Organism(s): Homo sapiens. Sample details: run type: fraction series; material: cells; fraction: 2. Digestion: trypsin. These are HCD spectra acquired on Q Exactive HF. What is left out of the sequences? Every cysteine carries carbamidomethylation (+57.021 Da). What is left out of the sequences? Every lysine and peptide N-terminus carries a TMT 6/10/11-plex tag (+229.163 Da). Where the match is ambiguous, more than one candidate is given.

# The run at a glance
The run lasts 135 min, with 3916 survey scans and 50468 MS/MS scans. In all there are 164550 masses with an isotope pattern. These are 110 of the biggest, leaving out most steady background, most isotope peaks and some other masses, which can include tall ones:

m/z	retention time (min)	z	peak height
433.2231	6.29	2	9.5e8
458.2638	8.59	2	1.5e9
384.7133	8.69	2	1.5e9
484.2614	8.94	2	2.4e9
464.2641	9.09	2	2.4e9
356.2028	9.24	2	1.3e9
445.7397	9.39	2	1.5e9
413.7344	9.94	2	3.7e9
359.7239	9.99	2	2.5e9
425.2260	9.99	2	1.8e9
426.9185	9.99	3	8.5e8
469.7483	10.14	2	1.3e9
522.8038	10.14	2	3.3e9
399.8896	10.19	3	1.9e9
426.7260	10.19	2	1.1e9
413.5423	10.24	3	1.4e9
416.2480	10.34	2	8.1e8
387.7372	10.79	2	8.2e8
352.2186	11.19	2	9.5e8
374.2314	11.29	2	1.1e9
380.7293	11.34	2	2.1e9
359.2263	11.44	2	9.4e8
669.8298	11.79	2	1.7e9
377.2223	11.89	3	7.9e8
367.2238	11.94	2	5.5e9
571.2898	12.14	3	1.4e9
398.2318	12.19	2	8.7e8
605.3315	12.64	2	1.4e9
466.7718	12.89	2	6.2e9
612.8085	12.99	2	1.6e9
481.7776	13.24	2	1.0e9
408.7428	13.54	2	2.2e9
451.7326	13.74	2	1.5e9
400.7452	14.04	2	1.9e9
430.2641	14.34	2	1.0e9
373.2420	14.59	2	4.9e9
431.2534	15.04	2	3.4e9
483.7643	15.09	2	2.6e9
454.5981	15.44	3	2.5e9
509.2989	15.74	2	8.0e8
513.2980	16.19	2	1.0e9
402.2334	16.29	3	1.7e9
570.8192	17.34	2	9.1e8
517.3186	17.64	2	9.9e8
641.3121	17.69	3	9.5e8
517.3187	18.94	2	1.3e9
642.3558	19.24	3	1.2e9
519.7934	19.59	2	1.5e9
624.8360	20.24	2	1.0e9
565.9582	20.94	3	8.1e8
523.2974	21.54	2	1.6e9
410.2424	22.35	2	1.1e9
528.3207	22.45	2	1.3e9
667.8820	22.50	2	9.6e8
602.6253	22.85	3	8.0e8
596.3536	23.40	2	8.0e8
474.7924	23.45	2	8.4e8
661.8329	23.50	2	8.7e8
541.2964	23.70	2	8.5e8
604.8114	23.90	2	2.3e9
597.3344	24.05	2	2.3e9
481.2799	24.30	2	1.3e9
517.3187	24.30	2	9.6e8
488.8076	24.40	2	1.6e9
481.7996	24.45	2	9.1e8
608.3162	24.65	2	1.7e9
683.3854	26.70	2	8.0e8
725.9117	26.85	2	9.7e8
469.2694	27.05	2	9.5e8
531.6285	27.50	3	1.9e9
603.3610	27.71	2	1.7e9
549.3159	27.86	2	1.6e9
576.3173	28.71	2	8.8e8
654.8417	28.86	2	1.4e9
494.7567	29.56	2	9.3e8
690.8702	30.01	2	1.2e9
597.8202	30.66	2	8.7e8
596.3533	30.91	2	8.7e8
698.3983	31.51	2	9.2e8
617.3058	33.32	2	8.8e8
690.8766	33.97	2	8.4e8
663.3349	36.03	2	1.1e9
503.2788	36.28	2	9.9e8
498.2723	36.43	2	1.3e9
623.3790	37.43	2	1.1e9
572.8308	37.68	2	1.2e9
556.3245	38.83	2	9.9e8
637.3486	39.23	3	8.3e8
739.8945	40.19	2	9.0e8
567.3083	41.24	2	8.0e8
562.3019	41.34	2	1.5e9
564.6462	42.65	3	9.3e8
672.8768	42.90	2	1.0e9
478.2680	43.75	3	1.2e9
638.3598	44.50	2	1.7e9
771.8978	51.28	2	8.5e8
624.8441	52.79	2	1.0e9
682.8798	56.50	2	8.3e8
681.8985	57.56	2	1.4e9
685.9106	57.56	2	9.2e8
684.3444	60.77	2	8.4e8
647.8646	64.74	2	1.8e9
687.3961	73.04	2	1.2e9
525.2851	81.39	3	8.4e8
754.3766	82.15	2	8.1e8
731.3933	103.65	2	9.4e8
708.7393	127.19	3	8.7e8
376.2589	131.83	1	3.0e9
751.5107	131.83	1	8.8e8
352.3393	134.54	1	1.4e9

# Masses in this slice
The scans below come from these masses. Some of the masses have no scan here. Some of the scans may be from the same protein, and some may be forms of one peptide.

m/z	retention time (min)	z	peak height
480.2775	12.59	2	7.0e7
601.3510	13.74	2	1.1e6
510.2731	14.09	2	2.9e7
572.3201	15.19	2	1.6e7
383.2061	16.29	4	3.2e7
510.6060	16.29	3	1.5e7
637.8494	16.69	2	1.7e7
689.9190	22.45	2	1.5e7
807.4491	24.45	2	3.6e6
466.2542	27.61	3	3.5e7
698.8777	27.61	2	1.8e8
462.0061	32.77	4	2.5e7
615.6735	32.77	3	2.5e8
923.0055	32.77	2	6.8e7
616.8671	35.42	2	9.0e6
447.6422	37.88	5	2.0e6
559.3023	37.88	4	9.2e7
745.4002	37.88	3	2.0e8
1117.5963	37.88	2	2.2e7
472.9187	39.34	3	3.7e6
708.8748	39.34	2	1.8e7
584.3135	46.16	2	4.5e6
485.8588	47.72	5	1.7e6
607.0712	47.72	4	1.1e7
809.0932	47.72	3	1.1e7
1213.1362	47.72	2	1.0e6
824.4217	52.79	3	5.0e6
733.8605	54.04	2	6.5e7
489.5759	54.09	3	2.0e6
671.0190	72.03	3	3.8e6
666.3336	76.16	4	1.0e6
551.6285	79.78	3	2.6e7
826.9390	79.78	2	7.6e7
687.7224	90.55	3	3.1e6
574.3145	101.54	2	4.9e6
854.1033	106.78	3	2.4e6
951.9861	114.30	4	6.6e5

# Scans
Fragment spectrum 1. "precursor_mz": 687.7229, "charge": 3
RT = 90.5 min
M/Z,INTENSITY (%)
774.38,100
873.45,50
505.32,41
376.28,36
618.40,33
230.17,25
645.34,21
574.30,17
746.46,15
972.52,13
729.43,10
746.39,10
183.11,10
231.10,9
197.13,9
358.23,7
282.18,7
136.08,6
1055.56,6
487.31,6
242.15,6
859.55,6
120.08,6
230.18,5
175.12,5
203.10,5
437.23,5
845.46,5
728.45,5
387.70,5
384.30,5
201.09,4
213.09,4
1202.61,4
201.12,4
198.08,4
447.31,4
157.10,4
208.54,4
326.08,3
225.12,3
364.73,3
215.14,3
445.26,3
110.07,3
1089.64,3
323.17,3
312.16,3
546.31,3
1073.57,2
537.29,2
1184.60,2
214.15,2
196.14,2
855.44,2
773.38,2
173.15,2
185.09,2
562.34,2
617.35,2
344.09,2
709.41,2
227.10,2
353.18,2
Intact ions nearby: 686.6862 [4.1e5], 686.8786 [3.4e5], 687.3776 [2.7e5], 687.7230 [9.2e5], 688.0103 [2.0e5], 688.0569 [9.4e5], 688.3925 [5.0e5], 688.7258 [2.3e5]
Best candidate: QSEAEVVTEIQLEK - 99%
Fragment assignments:
ion	m/z
internal VT-H2O	183.11
internal EA	201.09
internal VT	201.12
internal TE-CO	203.10
internal TE-H2O	213.09
internal IQ-CO	214.15
cleaved tag	230.17
internal TE	231.10
internal IQ	242.15
b1	358.23
y4-H2O++	364.73
y1	376.28
b2	445.26
y2-H2O	487.31
y2	505.32
a3	546.31
b3	574.30
a4	617.35
y3	618.40
b4	645.34
y4-H2O	728.45
y4-NH3	729.43
a5	746.39
y4	746.46
b5	774.38
a6	845.46
b6-H2O	855.44
y5	859.55
b6	873.45
b7	972.52
b8-H2O	1055.56
b8	1073.57
y7	1089.64
b9-H2O	1184.60
b9	1202.61

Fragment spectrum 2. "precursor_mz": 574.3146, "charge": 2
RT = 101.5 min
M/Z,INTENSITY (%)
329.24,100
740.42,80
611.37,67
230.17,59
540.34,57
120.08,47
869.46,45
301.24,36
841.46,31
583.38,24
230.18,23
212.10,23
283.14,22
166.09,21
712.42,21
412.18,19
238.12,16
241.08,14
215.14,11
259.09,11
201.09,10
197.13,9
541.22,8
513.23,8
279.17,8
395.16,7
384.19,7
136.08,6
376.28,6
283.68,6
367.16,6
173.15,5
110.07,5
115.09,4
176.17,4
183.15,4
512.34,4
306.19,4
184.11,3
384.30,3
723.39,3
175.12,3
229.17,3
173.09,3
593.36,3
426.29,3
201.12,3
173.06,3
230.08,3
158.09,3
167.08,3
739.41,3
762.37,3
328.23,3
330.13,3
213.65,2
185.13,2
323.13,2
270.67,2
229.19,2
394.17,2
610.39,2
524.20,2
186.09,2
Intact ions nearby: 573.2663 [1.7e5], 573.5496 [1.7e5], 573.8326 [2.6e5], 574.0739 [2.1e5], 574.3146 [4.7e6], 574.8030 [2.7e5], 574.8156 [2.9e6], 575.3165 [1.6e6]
Best candidate: VPNAEEIF - 99%
Fragment assignments:
ion	m/z
immonium F	120.08
internal NA-CO	158.09
y1	166.09
internal AE-CO	173.09
internal PN-CO	184.11
internal NA	186.09
internal AE	201.09
internal PN	212.10
cleaved tag	230.17
internal EE-H2O	241.08
internal EE	259.09
y2	279.17
internal PNA	283.14
a1	301.24
b1	329.24
internal AEE	330.13
internal PNAE	412.18
b2	426.29
a3	512.34
b3	540.34
internal PNAEE	541.22
a4	583.38
b4-H2O	593.36
b4	611.37
a5	712.42
b5-NH3	723.39
b5	740.42
a6	841.46
b6	869.46

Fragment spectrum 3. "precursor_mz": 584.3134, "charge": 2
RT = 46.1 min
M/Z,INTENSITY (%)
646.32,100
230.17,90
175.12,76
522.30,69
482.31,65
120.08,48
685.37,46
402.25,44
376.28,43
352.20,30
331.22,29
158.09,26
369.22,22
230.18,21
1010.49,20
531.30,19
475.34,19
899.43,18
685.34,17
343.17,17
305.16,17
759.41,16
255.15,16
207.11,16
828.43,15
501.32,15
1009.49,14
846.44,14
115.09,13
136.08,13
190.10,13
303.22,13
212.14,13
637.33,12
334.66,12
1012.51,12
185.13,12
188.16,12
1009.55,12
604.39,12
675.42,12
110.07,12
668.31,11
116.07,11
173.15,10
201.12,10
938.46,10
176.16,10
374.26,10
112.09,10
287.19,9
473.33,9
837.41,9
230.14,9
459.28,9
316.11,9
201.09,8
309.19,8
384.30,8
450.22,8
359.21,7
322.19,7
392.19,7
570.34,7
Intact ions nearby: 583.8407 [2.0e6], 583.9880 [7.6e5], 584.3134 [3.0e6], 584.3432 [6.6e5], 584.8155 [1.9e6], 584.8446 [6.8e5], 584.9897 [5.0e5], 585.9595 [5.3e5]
Best candidate: TAEDLSFR - 99%
Fragment assignments:
ion	m/z
immonium R-NH3	112.09
immonium F	120.08
y1-NH3	158.09
y1	175.12
internal AE	201.09
internal LS	201.12
cleaved tag	230.17
a1	303.22
y2-NH3	305.16
internal AED	316.11
y2	322.19
b1	331.22
a2	374.26
y3-NH3	392.19
b2	402.25
y4	522.30
b3	531.30
y5	637.33
b4	646.32
b5	759.41
b6-H2O	828.43
y7	837.41
b6	846.44

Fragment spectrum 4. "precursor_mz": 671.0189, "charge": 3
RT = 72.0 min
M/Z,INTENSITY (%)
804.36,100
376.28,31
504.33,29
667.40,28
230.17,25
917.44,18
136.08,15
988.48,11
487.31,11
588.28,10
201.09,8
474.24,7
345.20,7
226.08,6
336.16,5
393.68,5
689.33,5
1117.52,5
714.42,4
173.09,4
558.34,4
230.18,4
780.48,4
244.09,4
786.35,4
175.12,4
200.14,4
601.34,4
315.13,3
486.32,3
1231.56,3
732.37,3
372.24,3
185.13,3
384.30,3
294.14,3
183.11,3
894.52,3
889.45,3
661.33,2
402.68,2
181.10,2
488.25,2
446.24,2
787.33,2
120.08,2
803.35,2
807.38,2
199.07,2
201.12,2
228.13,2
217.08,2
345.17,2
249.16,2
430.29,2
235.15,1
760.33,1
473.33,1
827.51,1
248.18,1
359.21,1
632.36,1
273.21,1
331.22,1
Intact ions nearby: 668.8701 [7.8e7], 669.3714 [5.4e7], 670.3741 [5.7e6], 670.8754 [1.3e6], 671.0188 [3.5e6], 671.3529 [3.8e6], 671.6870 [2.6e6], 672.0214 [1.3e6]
Best candidate: DENTDIAENLYQK - 99%
Fragment assignments:
ion	m/z
immonium Y	136.08
internal AE-CO	173.09
internal IA	185.13
internal TD-H2O	199.07
internal NL-CO	200.14
internal AE	201.09
internal TD	217.08
internal EN-H2O	226.08
internal NL	228.13
cleaved tag	230.17
internal EN	244.09
internal AEN	315.13
b1	345.20
y1	376.28
a2	446.24
b2	474.24
y2-H2O	486.32
y2-NH3	487.31
y2	504.33
b3	588.28
a4	661.33
y3	667.40
b4	689.33
y4	780.48
b5-H2O	786.35
b5-NH3	787.33
b5	804.36
a6	889.45
y5	894.52
b6	917.44
b7	988.48
b8	1117.52
b9	1231.56

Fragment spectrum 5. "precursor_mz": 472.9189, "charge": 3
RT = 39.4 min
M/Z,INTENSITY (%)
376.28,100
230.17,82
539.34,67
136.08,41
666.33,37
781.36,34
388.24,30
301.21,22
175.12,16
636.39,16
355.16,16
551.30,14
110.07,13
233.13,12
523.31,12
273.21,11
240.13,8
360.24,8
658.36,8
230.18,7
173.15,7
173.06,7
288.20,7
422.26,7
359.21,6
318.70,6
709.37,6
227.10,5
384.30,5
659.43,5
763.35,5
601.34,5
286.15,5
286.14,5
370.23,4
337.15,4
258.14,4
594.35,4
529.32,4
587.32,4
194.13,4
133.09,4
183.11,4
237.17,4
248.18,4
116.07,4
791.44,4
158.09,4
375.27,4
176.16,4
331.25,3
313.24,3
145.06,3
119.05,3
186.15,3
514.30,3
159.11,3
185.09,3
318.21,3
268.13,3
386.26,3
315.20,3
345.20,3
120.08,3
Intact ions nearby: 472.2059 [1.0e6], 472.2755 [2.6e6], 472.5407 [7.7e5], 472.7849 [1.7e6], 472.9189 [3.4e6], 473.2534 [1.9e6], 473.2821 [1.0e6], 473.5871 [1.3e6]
Best candidate: ASYDDPYK - 99%
Fragment assignments:
ion	m/z
immonium Y	136.08
cleaved tag	230.17
a1	273.21
b1	301.21
y3++	318.70
a2	360.24
b2-H2O	370.23
y1	376.28
b2	388.24
a3	523.31
y2	539.34
b3	551.30
y3	636.39
b4	666.33
b5-H2O	763.35
b5	781.36

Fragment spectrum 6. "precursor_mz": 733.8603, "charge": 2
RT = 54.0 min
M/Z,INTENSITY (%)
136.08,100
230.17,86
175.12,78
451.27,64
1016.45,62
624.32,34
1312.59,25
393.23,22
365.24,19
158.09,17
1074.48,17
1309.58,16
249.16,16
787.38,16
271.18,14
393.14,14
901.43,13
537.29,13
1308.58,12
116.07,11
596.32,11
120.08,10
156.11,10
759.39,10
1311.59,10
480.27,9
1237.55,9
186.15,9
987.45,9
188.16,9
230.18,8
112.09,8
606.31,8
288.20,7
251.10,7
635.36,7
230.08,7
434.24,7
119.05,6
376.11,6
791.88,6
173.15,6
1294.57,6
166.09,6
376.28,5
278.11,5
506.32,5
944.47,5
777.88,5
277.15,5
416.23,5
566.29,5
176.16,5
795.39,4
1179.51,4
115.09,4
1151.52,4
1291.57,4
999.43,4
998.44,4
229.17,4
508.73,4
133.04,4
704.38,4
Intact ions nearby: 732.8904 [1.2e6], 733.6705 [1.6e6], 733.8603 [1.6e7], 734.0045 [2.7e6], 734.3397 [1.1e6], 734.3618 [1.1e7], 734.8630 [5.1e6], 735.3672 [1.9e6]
Best candidate: YSGSYNDYLR - 99%
Fragment assignments:
ion	m/z
immonium R-NH3	112.09
immonium Y	136.08
y1-NH3	158.09
y1	175.12
internal ND	230.08
cleaved tag	230.17
internal YL-CO	249.16
internal SY	251.10
y2-NH3	271.18
internal YL	277.15
internal YN	278.11
y2	288.20
a1	365.24
internal YND	393.14
b1	393.23
y3-NH3	434.24
y3	451.27
b2	480.27
b3	537.29
y4	566.29
a4	596.32
b4-H2O	606.31
b4	624.32
a5	759.39
b5	787.38
b6	901.43
y8	987.45
b7-H2O	998.44
b7-NH3	999.43
b7	1016.45
y9	1074.48
a8	1151.52
b8	1179.51

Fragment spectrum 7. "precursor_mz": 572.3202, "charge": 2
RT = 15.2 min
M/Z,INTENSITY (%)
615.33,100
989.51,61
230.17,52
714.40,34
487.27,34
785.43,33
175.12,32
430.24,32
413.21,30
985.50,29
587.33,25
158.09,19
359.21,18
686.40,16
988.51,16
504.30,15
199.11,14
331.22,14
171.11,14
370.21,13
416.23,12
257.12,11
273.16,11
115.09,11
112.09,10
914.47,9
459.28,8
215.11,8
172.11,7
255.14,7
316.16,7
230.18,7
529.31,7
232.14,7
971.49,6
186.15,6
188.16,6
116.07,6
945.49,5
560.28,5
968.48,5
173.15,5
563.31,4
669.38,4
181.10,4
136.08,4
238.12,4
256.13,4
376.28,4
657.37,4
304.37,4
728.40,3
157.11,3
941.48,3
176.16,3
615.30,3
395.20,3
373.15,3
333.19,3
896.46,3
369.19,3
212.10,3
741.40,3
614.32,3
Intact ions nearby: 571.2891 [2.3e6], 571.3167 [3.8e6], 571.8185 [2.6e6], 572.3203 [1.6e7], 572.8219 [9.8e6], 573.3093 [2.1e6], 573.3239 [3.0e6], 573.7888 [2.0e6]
Best candidate: EGAQVPTGR - 99%
Fragment assignments:
ion	m/z
immonium R-NH3	112.09
y1-H2O	157.11
y1-NH3	158.09
internal PT-CO	171.11
y1	175.12
internal PT-H2O	181.10
internal PT	199.11
y2-NH3	215.11
cleaved tag	230.17
y2	232.14
internal PTG-H2O	238.12
internal PTG	256.13
internal GAQ	257.12
y3-NH3	316.16
a1	331.22
y3	333.19
b1	359.21
y4-NH3	413.21
b2	416.23
y4	430.24
a3	459.28
b3	487.27
y5	529.31
precursor-H2O++	563.31
a4	587.33
b4	615.33
y6	657.37
a5	686.40
b5	714.40
y7	728.40
y8	785.43

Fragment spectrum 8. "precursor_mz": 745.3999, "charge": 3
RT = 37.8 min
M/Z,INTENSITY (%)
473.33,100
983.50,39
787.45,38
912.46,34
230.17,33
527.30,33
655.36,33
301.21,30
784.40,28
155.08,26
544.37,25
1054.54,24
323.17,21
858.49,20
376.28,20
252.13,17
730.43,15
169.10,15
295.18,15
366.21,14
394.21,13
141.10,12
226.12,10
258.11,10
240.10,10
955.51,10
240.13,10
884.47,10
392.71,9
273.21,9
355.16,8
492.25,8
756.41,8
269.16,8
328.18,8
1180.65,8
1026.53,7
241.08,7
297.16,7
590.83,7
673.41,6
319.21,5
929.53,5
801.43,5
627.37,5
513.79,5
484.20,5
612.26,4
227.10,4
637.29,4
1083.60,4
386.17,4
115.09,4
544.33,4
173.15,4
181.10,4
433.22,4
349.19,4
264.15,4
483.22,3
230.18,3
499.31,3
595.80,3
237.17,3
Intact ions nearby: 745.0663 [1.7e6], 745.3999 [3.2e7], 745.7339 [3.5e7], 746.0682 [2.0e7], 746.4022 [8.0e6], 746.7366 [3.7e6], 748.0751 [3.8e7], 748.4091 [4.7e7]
Best candidate: APEQEQAAPGPAAGGEAPK - 99%
Fragment assignments:
ion	m/z
internal AP-CO	141.10
internal PG	155.08
internal AP	169.10
internal APG	226.12
internal PE	227.10
cleaved tag	230.17
y2++	237.17
internal EQ-H2O	240.10
internal AAP	240.13
internal PGP	252.13
internal EQ	258.11
a1	273.21
internal AAPG	297.16
b1	301.21
internal APGP	323.17
internal PEQ	355.16
y1	376.28
internal QEQ	386.17
internal PGPAA	394.21
y2	473.33
internal PAAGGE	483.22
internal PEQE	484.20
a3	499.31
y9++	513.79
b3	527.30
y3	544.37
y11++	590.83
internal PEQEQ	612.26
a4	627.37
b4	655.36
y4	673.41
y5	730.43
a5	756.41
b5	784.40
y6	787.45
y7	858.49
a6	884.47
b6	912.46
y8	929.53
a7	955.51
b7	983.50
b8	1054.54
y10	1083.60
y11	1180.65

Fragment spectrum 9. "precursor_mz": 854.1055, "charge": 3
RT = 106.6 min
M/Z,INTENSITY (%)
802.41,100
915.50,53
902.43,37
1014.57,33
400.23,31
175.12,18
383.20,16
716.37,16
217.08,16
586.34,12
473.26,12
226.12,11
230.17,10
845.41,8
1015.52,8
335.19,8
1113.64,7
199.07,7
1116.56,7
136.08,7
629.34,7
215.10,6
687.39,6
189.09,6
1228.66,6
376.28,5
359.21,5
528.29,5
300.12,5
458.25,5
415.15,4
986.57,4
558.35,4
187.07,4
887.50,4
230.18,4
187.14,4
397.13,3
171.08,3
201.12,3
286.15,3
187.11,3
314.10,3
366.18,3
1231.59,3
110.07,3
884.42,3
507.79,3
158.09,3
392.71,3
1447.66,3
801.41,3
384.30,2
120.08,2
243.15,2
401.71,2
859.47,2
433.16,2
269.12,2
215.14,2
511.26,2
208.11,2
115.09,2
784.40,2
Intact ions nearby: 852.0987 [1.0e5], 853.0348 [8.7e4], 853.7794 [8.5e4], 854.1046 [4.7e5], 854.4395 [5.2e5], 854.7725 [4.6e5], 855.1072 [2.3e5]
Best candidate: ENLTDLVVDTDTLGESTQPQR - 99%
Fragment assignments:
ion	m/z
y1-NH3	158.09
internal ST-H2O	171.08
y1	175.12
internal GE	187.07
internal VD-CO	187.11
internal LT-CO	187.14
internal ST	189.09
internal TD-H2O	199.07
internal VD	215.10
internal LT	215.14
internal TD	217.08
internal QP	226.12
cleaved tag	230.17
y2-NH3	286.15
b1	359.21
y3-NH3	383.20
y3	400.23
internal DTDT	433.16
b2	473.26
y4-NH3	511.26
y4	528.29
a3	558.35
b3	586.34
y5	629.34
b4	687.39
y6	716.37
b5-H2O	784.40
b5	802.41
y7	845.41
y8-H2O	884.42
a6	887.50
y8	902.43
b6	915.50
a7	986.57
b7	1014.57
y9	1015.52
b8	1113.64
y10	1116.56
b9	1228.66
y11	1231.59
y13	1447.66

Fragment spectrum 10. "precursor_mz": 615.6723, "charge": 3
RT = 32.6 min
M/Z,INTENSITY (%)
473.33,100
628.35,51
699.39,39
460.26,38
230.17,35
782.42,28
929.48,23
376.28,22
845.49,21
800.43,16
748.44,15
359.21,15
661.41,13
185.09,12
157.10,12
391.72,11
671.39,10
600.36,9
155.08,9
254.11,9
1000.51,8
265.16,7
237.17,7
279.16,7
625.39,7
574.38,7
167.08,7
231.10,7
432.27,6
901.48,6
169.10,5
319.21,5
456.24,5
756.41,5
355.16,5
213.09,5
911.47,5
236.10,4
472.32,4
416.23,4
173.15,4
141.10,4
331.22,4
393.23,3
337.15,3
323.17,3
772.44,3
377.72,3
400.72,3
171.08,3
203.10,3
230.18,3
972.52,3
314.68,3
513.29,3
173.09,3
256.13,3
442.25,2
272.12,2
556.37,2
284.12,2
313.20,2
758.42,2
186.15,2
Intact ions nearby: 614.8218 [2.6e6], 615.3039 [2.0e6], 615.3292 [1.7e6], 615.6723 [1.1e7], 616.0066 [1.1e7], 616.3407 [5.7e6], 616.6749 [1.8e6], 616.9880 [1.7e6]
Best candidate: ETPAATEAPSSTPK - 99%
Fragment assignments:
ion	m/z
internal PA-CO	141.10
internal AT-H2O	155.08
internal PS-CO	157.10
internal PS-H2O	167.08
internal PA	169.10
internal AT	173.09
internal PS	185.09
internal TE-CO	203.10
internal TE-H2O	213.09
cleaved tag	230.17
internal TE	231.10
y2++	237.17
internal PSS-H2O	254.11
internal APS	256.13
internal PSS	272.12
a1	331.22
b1	359.21
y1	376.28
a2	432.27
b2-H2O	442.25
b2	460.26
y2	473.33
y3-H2O	556.37
y3	574.38
a4	600.36
b4	628.35
y4	661.41
a5	671.39
b5	699.39
y5	748.44
a6	772.44
b6-H2O	782.42
b6	800.43
y6	845.49
a7	901.48
b7-H2O	911.47
b7	929.48
a8	972.52
b8	1000.51

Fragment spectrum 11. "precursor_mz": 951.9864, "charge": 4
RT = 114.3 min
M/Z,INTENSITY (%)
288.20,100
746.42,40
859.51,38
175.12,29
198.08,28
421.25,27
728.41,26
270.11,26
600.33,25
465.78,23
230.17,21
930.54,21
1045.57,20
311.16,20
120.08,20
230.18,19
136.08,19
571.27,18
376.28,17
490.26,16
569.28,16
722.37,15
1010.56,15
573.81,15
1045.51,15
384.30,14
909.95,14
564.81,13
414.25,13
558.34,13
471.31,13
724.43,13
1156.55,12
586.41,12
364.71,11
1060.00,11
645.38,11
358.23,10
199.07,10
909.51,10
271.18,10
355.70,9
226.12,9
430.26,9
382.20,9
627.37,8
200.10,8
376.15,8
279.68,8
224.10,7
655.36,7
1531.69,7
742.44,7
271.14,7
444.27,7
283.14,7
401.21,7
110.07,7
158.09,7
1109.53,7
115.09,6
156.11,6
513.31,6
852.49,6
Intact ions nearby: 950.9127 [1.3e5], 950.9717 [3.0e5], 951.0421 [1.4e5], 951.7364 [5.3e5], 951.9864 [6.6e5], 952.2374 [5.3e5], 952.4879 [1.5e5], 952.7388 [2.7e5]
Best candidate: QISSTLADTAVAAQVNGEPYDLERPLETDSDLR at M+1 - 99%
Fragment assignments:
ion	m/z
immonium Y	136.08
y1-NH3	158.09
y1	175.12
internal AQ	200.10
cleaved tag	230.17
internal AAQ	271.14
y2-NH3	271.18
y2	288.20
b1	358.23
internal PYD	376.15
y10+++	401.21
b2	471.31
y4	490.26
b3	558.34
b4-H2O	627.37
b4	645.38
y12++	722.37
b5-H2O	728.41
b5	746.42
b6	859.51
y15++	909.95
b7	930.54
y9	1045.51
b8	1045.57
y18++	1060.00
y19++	1109.53

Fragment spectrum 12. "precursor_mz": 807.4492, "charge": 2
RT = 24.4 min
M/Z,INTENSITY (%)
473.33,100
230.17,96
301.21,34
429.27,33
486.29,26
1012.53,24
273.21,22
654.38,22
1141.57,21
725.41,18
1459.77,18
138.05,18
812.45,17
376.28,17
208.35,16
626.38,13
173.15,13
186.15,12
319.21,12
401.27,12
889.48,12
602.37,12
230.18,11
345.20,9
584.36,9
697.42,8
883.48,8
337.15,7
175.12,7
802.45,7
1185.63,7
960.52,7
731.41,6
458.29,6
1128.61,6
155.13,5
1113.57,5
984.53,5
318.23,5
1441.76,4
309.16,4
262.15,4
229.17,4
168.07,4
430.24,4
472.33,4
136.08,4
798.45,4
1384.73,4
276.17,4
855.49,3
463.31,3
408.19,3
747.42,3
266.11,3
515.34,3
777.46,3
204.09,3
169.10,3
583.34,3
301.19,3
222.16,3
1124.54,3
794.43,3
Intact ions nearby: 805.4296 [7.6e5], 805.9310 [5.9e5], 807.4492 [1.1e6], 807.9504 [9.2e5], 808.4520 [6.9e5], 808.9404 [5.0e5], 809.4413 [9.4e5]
Best candidate: AQGPAASAEEPK - 99%
Fragment assignments:
ion	m/z
internal PA	169.10
cleaved tag	230.17
a1	273.21
b1	301.21
y1	376.28
a2	401.27
b2	429.27
a3	458.29
y2	473.33
b3	486.29
b4	583.34
y3-H2O	584.36
y3	602.37
a5	626.38
b5	654.38
a6	697.42
b6	725.41
y4	731.41
b7-H2O	794.43
precursor-H2O++	798.45
y5	802.45
b7	812.45
a8	855.49
b8	883.48
y6	889.48
y7	960.52
a9	984.53
b9	1012.53
a10	1113.57
b10-NH3	1124.54
y9	1128.61
b10	1141.57
y10	1185.63

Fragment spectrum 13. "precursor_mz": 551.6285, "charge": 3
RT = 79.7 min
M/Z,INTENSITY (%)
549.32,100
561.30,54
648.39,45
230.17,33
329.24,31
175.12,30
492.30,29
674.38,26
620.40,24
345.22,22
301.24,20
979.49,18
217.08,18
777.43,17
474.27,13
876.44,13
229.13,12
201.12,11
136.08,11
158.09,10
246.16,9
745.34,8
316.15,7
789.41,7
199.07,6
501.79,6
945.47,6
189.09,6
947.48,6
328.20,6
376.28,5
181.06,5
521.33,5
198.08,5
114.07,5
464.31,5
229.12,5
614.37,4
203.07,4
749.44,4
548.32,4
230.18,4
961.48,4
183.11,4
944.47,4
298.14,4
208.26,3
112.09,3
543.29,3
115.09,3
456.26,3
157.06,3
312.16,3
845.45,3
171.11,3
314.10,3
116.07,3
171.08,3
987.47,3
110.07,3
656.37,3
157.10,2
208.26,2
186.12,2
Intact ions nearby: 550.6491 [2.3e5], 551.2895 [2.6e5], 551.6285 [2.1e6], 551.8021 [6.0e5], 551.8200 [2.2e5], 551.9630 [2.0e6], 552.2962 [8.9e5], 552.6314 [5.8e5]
Best candidate: VYGVESDLSEVAR - 99%
Fragment assignments:
ion	m/z
immonium R-NH3	112.09
immonium Y	136.08
internal GV	157.10
y1-NH3	158.09
internal VA	171.11
y1	175.12
internal LS-H2O	183.11
internal ES-CO	189.09
internal ES-H2O	199.07
internal LS	201.12
internal SD	203.07
internal ES	217.08
internal VE	229.12
y2-NH3	229.13
cleaved tag	230.17
y2	246.16
internal VES-H2O	298.14
a1	301.24
internal VES	316.15
y3-NH3	328.20
b1	329.24
y3	345.22
y4-H2O	456.26
a2	464.31
y4	474.27
b2	492.30
a3	521.33
y5-H2O	543.29
b3	549.32
y5	561.30
a4	620.40
b4	648.39
y6-H2O	656.37
y6	674.38
a5	749.44
b5	777.43
y7	789.41
y8	876.44
b7-H2O	961.48
b7	979.49
y9-H2O	987.47

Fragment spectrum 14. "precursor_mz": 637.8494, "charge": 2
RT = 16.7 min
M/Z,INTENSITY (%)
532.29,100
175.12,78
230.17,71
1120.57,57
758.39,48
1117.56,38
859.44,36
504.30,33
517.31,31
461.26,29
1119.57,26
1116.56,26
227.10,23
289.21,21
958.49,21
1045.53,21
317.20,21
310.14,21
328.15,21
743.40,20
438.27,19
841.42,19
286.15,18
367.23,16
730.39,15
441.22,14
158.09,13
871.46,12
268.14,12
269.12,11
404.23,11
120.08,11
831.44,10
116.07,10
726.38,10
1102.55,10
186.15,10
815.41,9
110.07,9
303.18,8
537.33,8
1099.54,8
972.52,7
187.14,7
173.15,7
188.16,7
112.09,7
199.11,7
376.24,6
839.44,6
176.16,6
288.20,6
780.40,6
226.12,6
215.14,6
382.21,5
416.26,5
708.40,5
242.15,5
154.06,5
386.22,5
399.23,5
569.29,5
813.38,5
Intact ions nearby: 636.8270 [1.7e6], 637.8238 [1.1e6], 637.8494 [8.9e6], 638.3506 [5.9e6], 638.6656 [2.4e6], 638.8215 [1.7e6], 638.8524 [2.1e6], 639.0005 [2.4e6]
Best candidate: SSGAPETLQR - 99%
Fragment assignments:
ion	m/z
immonium R-NH3	112.09
y1-NH3	158.09
y1	175.12
internal TL-CO	187.14
internal PE-CO	199.11
internal TL	215.14
internal GAP	226.12
internal PE	227.10
cleaved tag	230.17
internal LQ	242.15
y2-NH3	286.15
a1	289.21
y2	303.18
internal PET-H2O	310.14
b1	317.20
internal PET	328.15
a2	376.24
b2-H2O	386.22
y3-NH3	399.23
b2	404.23
y3	416.26
b3	461.26
a4	504.30
y4	517.31
b4	532.29
internal PETLQ	569.29
y6-NH3	726.38
a6	730.39
y6	743.40
b6	758.39
a7	831.44
b7-H2O	841.42
b7	859.44
y8	871.46
y9	958.49
b8	972.52

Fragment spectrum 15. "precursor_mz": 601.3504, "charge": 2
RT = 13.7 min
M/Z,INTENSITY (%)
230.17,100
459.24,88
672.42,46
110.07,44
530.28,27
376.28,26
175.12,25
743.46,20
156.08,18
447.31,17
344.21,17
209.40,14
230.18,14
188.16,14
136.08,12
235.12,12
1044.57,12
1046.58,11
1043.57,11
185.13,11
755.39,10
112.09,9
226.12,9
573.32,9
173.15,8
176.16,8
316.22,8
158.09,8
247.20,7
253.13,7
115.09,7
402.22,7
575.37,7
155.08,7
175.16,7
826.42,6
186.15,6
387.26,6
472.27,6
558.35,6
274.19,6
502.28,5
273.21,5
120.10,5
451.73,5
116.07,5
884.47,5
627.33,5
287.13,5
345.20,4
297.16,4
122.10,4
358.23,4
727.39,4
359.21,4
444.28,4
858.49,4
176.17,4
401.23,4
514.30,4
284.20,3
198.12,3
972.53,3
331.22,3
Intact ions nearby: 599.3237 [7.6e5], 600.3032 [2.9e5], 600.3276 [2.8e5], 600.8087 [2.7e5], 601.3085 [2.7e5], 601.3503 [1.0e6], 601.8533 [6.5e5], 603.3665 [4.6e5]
Best candidate: NDAPQAK - 99%
Fragment assignments:
ion	m/z
cleaved tag	230.17
internal APQ	297.16
a1	316.22
b1	344.21
y1	376.28
y2	447.31
b2	459.24
a3	502.28
b3	530.28
y3-NH3	558.35
y3	575.37
b4	627.33
y4	672.42
a5	727.39
y5	743.46
b5	755.39
b6	826.42
y6	858.49

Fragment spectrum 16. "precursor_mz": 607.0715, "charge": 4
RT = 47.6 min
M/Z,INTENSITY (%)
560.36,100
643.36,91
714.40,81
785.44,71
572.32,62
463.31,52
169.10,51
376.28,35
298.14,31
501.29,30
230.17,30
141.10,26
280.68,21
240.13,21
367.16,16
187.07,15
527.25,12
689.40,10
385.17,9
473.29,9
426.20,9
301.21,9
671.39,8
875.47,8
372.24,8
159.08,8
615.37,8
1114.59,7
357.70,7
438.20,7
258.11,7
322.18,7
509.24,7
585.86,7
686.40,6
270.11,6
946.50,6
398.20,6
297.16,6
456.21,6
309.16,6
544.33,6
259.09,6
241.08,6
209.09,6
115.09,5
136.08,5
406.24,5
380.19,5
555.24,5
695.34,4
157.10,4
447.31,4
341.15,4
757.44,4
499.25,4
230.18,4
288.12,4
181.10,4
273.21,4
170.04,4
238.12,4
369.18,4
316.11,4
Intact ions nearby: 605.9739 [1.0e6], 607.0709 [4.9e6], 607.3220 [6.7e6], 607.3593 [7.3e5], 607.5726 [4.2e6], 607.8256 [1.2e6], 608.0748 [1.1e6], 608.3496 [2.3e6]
Best candidate: AAEAAAAPAESAAPAAGEEPSK - 99%
Fragment assignments:
ion	m/z
internal AP-CO	141.10
internal SA	159.08
internal AP	169.10
internal GE	187.07
cleaved tag	230.17
internal AAP	240.13
internal EE-H2O	241.08
internal AGE	258.11
internal EE	259.09
internal AES-H2O	270.11
a1	273.21
y3++	280.68
internal AES	288.12
internal PAAG	297.16
internal PAE	298.14
b1	301.21
internal GEE	316.11
internal APAE	369.18
b2	372.24
y1	376.28
internal PAES	385.17
internal PAAGE	426.20
internal PAESA	456.21
y2	463.31
a3	473.29
b3	501.29
internal PAESAA	527.25
a4	544.33
internal PAAGEE	555.24
y3	560.36
b4	572.32
a5	615.37
b5	643.36
y4-H2O	671.39
a6	686.40
y4	689.40
b6	714.40
a7	757.44
b7	785.44
y6	875.47
y7	946.50
y9	1114.59

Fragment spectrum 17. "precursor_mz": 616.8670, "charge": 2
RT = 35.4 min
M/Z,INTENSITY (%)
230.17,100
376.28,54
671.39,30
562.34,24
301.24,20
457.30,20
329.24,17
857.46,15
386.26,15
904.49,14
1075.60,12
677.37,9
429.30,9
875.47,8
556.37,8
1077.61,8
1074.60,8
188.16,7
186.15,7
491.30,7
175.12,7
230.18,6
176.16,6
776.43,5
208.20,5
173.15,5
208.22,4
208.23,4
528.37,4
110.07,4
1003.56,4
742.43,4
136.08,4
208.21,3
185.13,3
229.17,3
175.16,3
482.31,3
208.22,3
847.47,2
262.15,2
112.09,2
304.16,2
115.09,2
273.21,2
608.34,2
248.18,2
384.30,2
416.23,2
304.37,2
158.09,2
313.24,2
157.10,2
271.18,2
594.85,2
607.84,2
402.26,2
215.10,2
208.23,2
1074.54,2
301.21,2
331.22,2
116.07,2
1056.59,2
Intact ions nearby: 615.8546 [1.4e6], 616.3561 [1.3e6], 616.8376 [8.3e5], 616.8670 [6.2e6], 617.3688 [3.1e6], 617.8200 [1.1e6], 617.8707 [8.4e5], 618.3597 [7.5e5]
Best candidate: VGAVDADK - 99%
Fragment assignments:
ion	m/z
internal VD	215.10
cleaved tag	230.17
a1	301.24
b1	329.24
y1	376.28
b2	386.26
a3	429.30
b3	457.30
y2	491.30
a4	528.37
b4	556.37
y3	562.34
b5	671.39
y4	677.37
b6	742.43
y5	776.43
y6	847.47
b7	857.46
y7	904.49

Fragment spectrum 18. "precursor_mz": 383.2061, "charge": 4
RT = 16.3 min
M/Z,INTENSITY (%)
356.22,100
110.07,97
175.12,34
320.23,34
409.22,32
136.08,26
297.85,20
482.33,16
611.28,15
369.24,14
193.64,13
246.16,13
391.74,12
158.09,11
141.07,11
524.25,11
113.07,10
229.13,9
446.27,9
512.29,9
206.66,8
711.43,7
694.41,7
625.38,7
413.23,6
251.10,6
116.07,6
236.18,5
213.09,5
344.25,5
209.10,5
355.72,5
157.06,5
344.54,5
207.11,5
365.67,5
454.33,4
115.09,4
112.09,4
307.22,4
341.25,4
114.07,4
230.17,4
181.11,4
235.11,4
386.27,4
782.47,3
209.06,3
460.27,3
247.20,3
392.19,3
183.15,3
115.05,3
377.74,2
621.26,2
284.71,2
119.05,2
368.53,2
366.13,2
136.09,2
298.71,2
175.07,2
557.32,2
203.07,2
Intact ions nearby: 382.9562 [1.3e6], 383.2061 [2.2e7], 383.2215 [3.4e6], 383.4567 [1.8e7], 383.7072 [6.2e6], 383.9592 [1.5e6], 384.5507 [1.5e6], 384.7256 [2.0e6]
Best candidate: RLPDAHSDYAR - 99%
Fragment assignments:
ion	m/z
immonium H	110.07
immonium R-NH3	112.09
immonium Y	136.08
y1-NH3	158.09
internal SD-CO	175.07
y1	175.12
internal AH-CO	181.11
b1++	193.64
internal SD	203.07
internal YA-CO	207.11
internal AH	209.10
internal PD	213.09
y2-NH3	229.13
cleaved tag	230.17
internal YA	235.11
y2	246.16
b3++	298.71
b4++	356.22
y6-H2O++	365.67
internal SDY	366.13
b1	386.27
b5++	391.74
y3-NH3	392.19
y3	409.22
b6++	460.27
b2-NH3	482.33
y4	524.25
y5	611.28
b4-NH3	694.41
b4	711.43
b5	782.47

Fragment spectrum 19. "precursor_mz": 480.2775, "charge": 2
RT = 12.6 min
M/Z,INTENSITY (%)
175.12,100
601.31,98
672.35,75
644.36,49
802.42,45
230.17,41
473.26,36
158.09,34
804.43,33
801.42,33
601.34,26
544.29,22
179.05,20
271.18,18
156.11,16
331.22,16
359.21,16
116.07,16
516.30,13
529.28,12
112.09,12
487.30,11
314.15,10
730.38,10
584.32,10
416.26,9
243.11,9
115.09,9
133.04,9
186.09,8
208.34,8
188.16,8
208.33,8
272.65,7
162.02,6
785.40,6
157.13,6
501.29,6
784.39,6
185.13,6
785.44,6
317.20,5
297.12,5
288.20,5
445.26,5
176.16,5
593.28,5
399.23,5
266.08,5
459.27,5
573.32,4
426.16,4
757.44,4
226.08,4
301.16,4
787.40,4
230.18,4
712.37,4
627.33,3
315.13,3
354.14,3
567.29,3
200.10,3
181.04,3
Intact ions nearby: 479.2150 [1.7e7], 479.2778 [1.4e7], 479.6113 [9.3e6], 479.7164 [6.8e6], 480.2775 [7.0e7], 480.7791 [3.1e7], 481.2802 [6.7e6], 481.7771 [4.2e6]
Best candidate: ENAGALR - 99%
Fragment assignments:
ion	m/z
immonium R-NH3	112.09
internal AL-CO	157.13
y1-NH3	158.09
y1	175.12
internal AL	185.13
internal NA	186.09
internal AGA	200.10
cleaved tag	230.17
internal NAG	243.11
y2-NH3	271.18
y2	288.20
internal NAGA	314.15
a1	331.22
b1	359.21
y4-NH3	399.23
y4	416.26
a2	445.26
b2	473.26
y5	487.30
a3	516.30
b3	544.29
a4	573.32
y6-NH3	584.32
b4	601.31
y6	601.34
a5	644.36
b5	672.35
a6	757.44
b6	785.44

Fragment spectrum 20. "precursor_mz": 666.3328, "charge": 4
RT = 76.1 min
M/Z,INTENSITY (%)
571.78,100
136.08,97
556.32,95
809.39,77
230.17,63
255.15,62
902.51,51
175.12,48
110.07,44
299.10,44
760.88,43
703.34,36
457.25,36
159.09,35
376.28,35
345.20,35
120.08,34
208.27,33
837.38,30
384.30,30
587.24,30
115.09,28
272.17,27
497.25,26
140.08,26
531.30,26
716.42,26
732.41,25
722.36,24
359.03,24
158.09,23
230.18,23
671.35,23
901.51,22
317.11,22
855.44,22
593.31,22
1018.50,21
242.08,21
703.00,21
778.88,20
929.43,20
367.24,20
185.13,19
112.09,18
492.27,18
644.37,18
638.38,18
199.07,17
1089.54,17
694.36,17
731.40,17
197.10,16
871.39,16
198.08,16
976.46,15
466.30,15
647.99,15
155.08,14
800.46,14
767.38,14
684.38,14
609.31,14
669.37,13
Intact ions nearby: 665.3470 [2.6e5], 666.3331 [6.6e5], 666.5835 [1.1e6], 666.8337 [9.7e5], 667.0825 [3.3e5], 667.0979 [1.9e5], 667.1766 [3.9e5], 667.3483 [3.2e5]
Best candidate: DFTEDRIWLN[Deamidated]GREEDVGQPR - 99%
Fragment assignments:
ion	m/z
immonium R-NH3	112.09
immonium F	120.08
y1-NH3	158.09
immonium W	159.09
y1	175.12
cleaved tag	230.17
y2-NH3	255.15
y2	272.17
b1	345.20
y4	457.25
b2	492.27
b6++	497.25
y5	556.32
y10++	571.78
b3	593.31
y15+++	609.31
y6	671.35
b9-H2O++	694.36
b15+++	703.00
b15+++ isotope	703.34
b4	722.36
b10++	760.88
y13++	778.88
a5	809.39
b5	837.38
y8	929.43
b6-NH3	976.46
b7-NH3	1089.54

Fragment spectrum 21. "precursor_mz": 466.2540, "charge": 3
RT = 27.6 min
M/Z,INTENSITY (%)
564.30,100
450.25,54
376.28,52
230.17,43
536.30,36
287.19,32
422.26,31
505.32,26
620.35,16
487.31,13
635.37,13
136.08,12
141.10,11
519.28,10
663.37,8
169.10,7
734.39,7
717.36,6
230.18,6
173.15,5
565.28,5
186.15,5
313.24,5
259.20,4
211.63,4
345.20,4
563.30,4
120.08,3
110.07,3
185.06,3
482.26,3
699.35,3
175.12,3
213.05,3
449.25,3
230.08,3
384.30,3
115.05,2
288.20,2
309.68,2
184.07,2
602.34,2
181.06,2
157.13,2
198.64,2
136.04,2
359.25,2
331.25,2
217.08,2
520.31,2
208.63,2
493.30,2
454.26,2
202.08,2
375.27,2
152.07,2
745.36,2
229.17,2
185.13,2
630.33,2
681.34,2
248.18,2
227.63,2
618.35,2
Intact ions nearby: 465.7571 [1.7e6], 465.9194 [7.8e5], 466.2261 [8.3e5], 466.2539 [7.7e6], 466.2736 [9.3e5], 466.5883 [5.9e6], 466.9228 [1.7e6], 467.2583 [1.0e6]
Best candidate: GYNVNDEK - 99%
Fragment assignments:
ion	m/z
immonium Y	136.08
internal ND-CO	202.08
internal ND	230.08
cleaved tag	230.17
a1	259.20
b1	287.19
y1-NH3	359.25
y1	376.28
a2	422.26
b2	450.25
y2-H2O	487.31
y2	505.32
a3	536.30
b3	564.30
y3-H2O	602.34
y3	620.35
a4	635.37
b4	663.37
y4-NH3	717.36
y4	734.39

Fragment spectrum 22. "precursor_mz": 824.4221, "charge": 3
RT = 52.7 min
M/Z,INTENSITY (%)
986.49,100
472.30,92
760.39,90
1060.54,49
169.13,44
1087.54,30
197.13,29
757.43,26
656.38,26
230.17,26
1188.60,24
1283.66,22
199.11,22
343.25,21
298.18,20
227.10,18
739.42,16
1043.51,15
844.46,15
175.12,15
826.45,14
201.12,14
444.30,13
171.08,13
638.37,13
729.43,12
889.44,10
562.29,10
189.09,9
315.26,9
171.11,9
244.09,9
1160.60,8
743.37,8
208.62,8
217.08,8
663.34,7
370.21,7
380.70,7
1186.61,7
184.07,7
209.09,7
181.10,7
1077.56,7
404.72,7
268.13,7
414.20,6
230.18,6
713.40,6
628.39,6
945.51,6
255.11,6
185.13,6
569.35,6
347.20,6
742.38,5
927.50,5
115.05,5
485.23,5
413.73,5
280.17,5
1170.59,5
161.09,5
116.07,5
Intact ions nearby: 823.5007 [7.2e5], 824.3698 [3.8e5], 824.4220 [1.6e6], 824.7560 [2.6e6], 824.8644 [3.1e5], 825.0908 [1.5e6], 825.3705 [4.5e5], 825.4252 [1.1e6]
Best candidate: LEPSTSTDQPVTPEPTSQATR - 99%
Fragment assignments:
ion	m/z
internal ST-CO	161.09
internal PV-CO	169.13
internal ST-H2O	171.08
internal TP-CO	171.11
y1	175.12
internal TP-H2O	181.10
internal ST	189.09
internal PV	197.13
internal TP	199.11
internal VT	201.12
internal EP-H2O	209.09
internal TD	217.08
internal EP	227.10
cleaved tag	230.17
internal DQ	244.09
internal PVT-H2O	280.17
internal PVT	298.18
a1	315.26
b1	343.25
y3	347.20
y7++	380.70
internal PTSQ	414.20
a2	444.30
b2	472.30
y9-NH3++	485.23
y5	562.29
b3	569.35
a4	628.39
b4-H2O	638.37
b4	656.38
y6	663.34
a5	729.43
b5-H2O	739.42
y7-H2O	742.38
y7-NH3	743.37
b5	757.43
y7	760.39
b6-H2O	826.45
b6	844.46
y8	889.44
b7-H2O	927.50
b7	945.51
y9	986.49
b8	1060.54
y10	1087.54
a9	1160.60
b9-H2O	1170.59
y11	1186.61
b9	1188.60
y12	1283.66

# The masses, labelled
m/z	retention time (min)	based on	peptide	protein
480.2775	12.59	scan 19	ENAGALR	RBM14
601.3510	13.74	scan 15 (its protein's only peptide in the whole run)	NDAPQAK	ZCCHC9 (rests on one peptide)
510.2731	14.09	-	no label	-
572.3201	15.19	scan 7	EGAQVPTGR	MDC1
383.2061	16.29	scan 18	RLPDAHSDYAR	RBM14
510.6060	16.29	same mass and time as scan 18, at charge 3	RLPDAHSDYAR	RBM14
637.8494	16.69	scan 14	SSGAPETLQR	TARS2
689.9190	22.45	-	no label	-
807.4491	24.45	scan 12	AQGPAASAEEPK	BASP1
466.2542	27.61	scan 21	GYNVNDEK	BASP1
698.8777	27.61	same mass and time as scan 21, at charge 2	GYNVNDEK	BASP1
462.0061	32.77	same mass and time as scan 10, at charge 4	ETPAATEAPSSTPK	BASP1
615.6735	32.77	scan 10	ETPAATEAPSSTPK	BASP1
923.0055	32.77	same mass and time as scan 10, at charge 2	ETPAATEAPSSTPK	BASP1
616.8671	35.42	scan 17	VGAVDADK	PDIA6
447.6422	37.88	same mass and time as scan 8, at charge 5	APEQEQAAPGPAAGGEAPK	BASP1
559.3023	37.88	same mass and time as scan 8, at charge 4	APEQEQAAPGPAAGGEAPK	BASP1
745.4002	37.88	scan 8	APEQEQAAPGPAAGGEAPK	BASP1
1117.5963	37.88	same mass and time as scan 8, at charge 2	APEQEQAAPGPAAGGEAPK	BASP1
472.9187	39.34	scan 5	ASYDDPYK	RBM14
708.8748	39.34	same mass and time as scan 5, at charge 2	ASYDDPYK	RBM14
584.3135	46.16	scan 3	TAEDLSFR	FRK
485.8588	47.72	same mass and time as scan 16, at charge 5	AAEAAAAPAESAAPAAGEEPSK	BASP1
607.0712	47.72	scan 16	AAEAAAAPAESAAPAAGEEPSK	BASP1
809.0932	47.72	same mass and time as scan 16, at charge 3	AAEAAAAPAESAAPAAGEEPSK	BASP1
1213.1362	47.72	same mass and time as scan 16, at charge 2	AAEAAAAPAESAAPAAGEEPSK	BASP1
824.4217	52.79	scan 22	LEPSTSTDQPVTPEPTSQATR	MDC1
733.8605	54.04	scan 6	YSGSYNDYLR	RBM14
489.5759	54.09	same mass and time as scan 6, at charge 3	YSGSYNDYLR	RBM14
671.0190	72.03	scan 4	DENTDIAENLYQK	C1GALT1
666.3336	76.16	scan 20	DFTEDRIWLN[Deamidated]GREEDVGQPR	MVD
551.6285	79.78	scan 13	VYGVESDLSEVAR	MVD
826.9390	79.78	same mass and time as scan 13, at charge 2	VYGVESDLSEVAR	MVD
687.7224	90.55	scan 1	QSEAEVVTEIQLEK	MDC1
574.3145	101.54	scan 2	VPNAEEIF	TARS2
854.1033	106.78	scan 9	ENLTDLVVDTDTLGESTQPQR	MDC1
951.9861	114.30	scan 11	QISSTLADTAVAAQVNGEPYDLERPLETDSDLR at M+1	TARS2

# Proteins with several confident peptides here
- Scans 1, 7, 9 and 22: 4 peptides of Mediator of DNA damage checkpoint protein 1 (MDC1, Q14676). These scans cover residues 247-260, 643-672 and 1414-1434 of its 2089 residues.
- Scans 2, 11 and 14: 3 peptides of Threonine--tRNA ligase, mitochondrial (TARS2, Q9BW92). These scans cover residues 86-118, 266-275 and 711-718 of its 718 residues.
- Scans 5, 6, 18 and 19: 4 peptides of RNA-binding protein 14 (RBM14, Q96PK6). These scans cover residues 44-50, 586-593 and 637-657 of its 669 residues.
- Scans 8, 10, 12, 16 and 21: 5 peptides of Brain acid soluble protein 1 (BASP1, P80723). These scans cover residues 11-18, 103-143 and 185-210 of its 227 residues.
- Scans 13 and 20: 2 peptides of Diphosphomevalonate decarboxylase (MVD, P53602). These scans cover residues 59-78 and 141-153 of its 400 residues.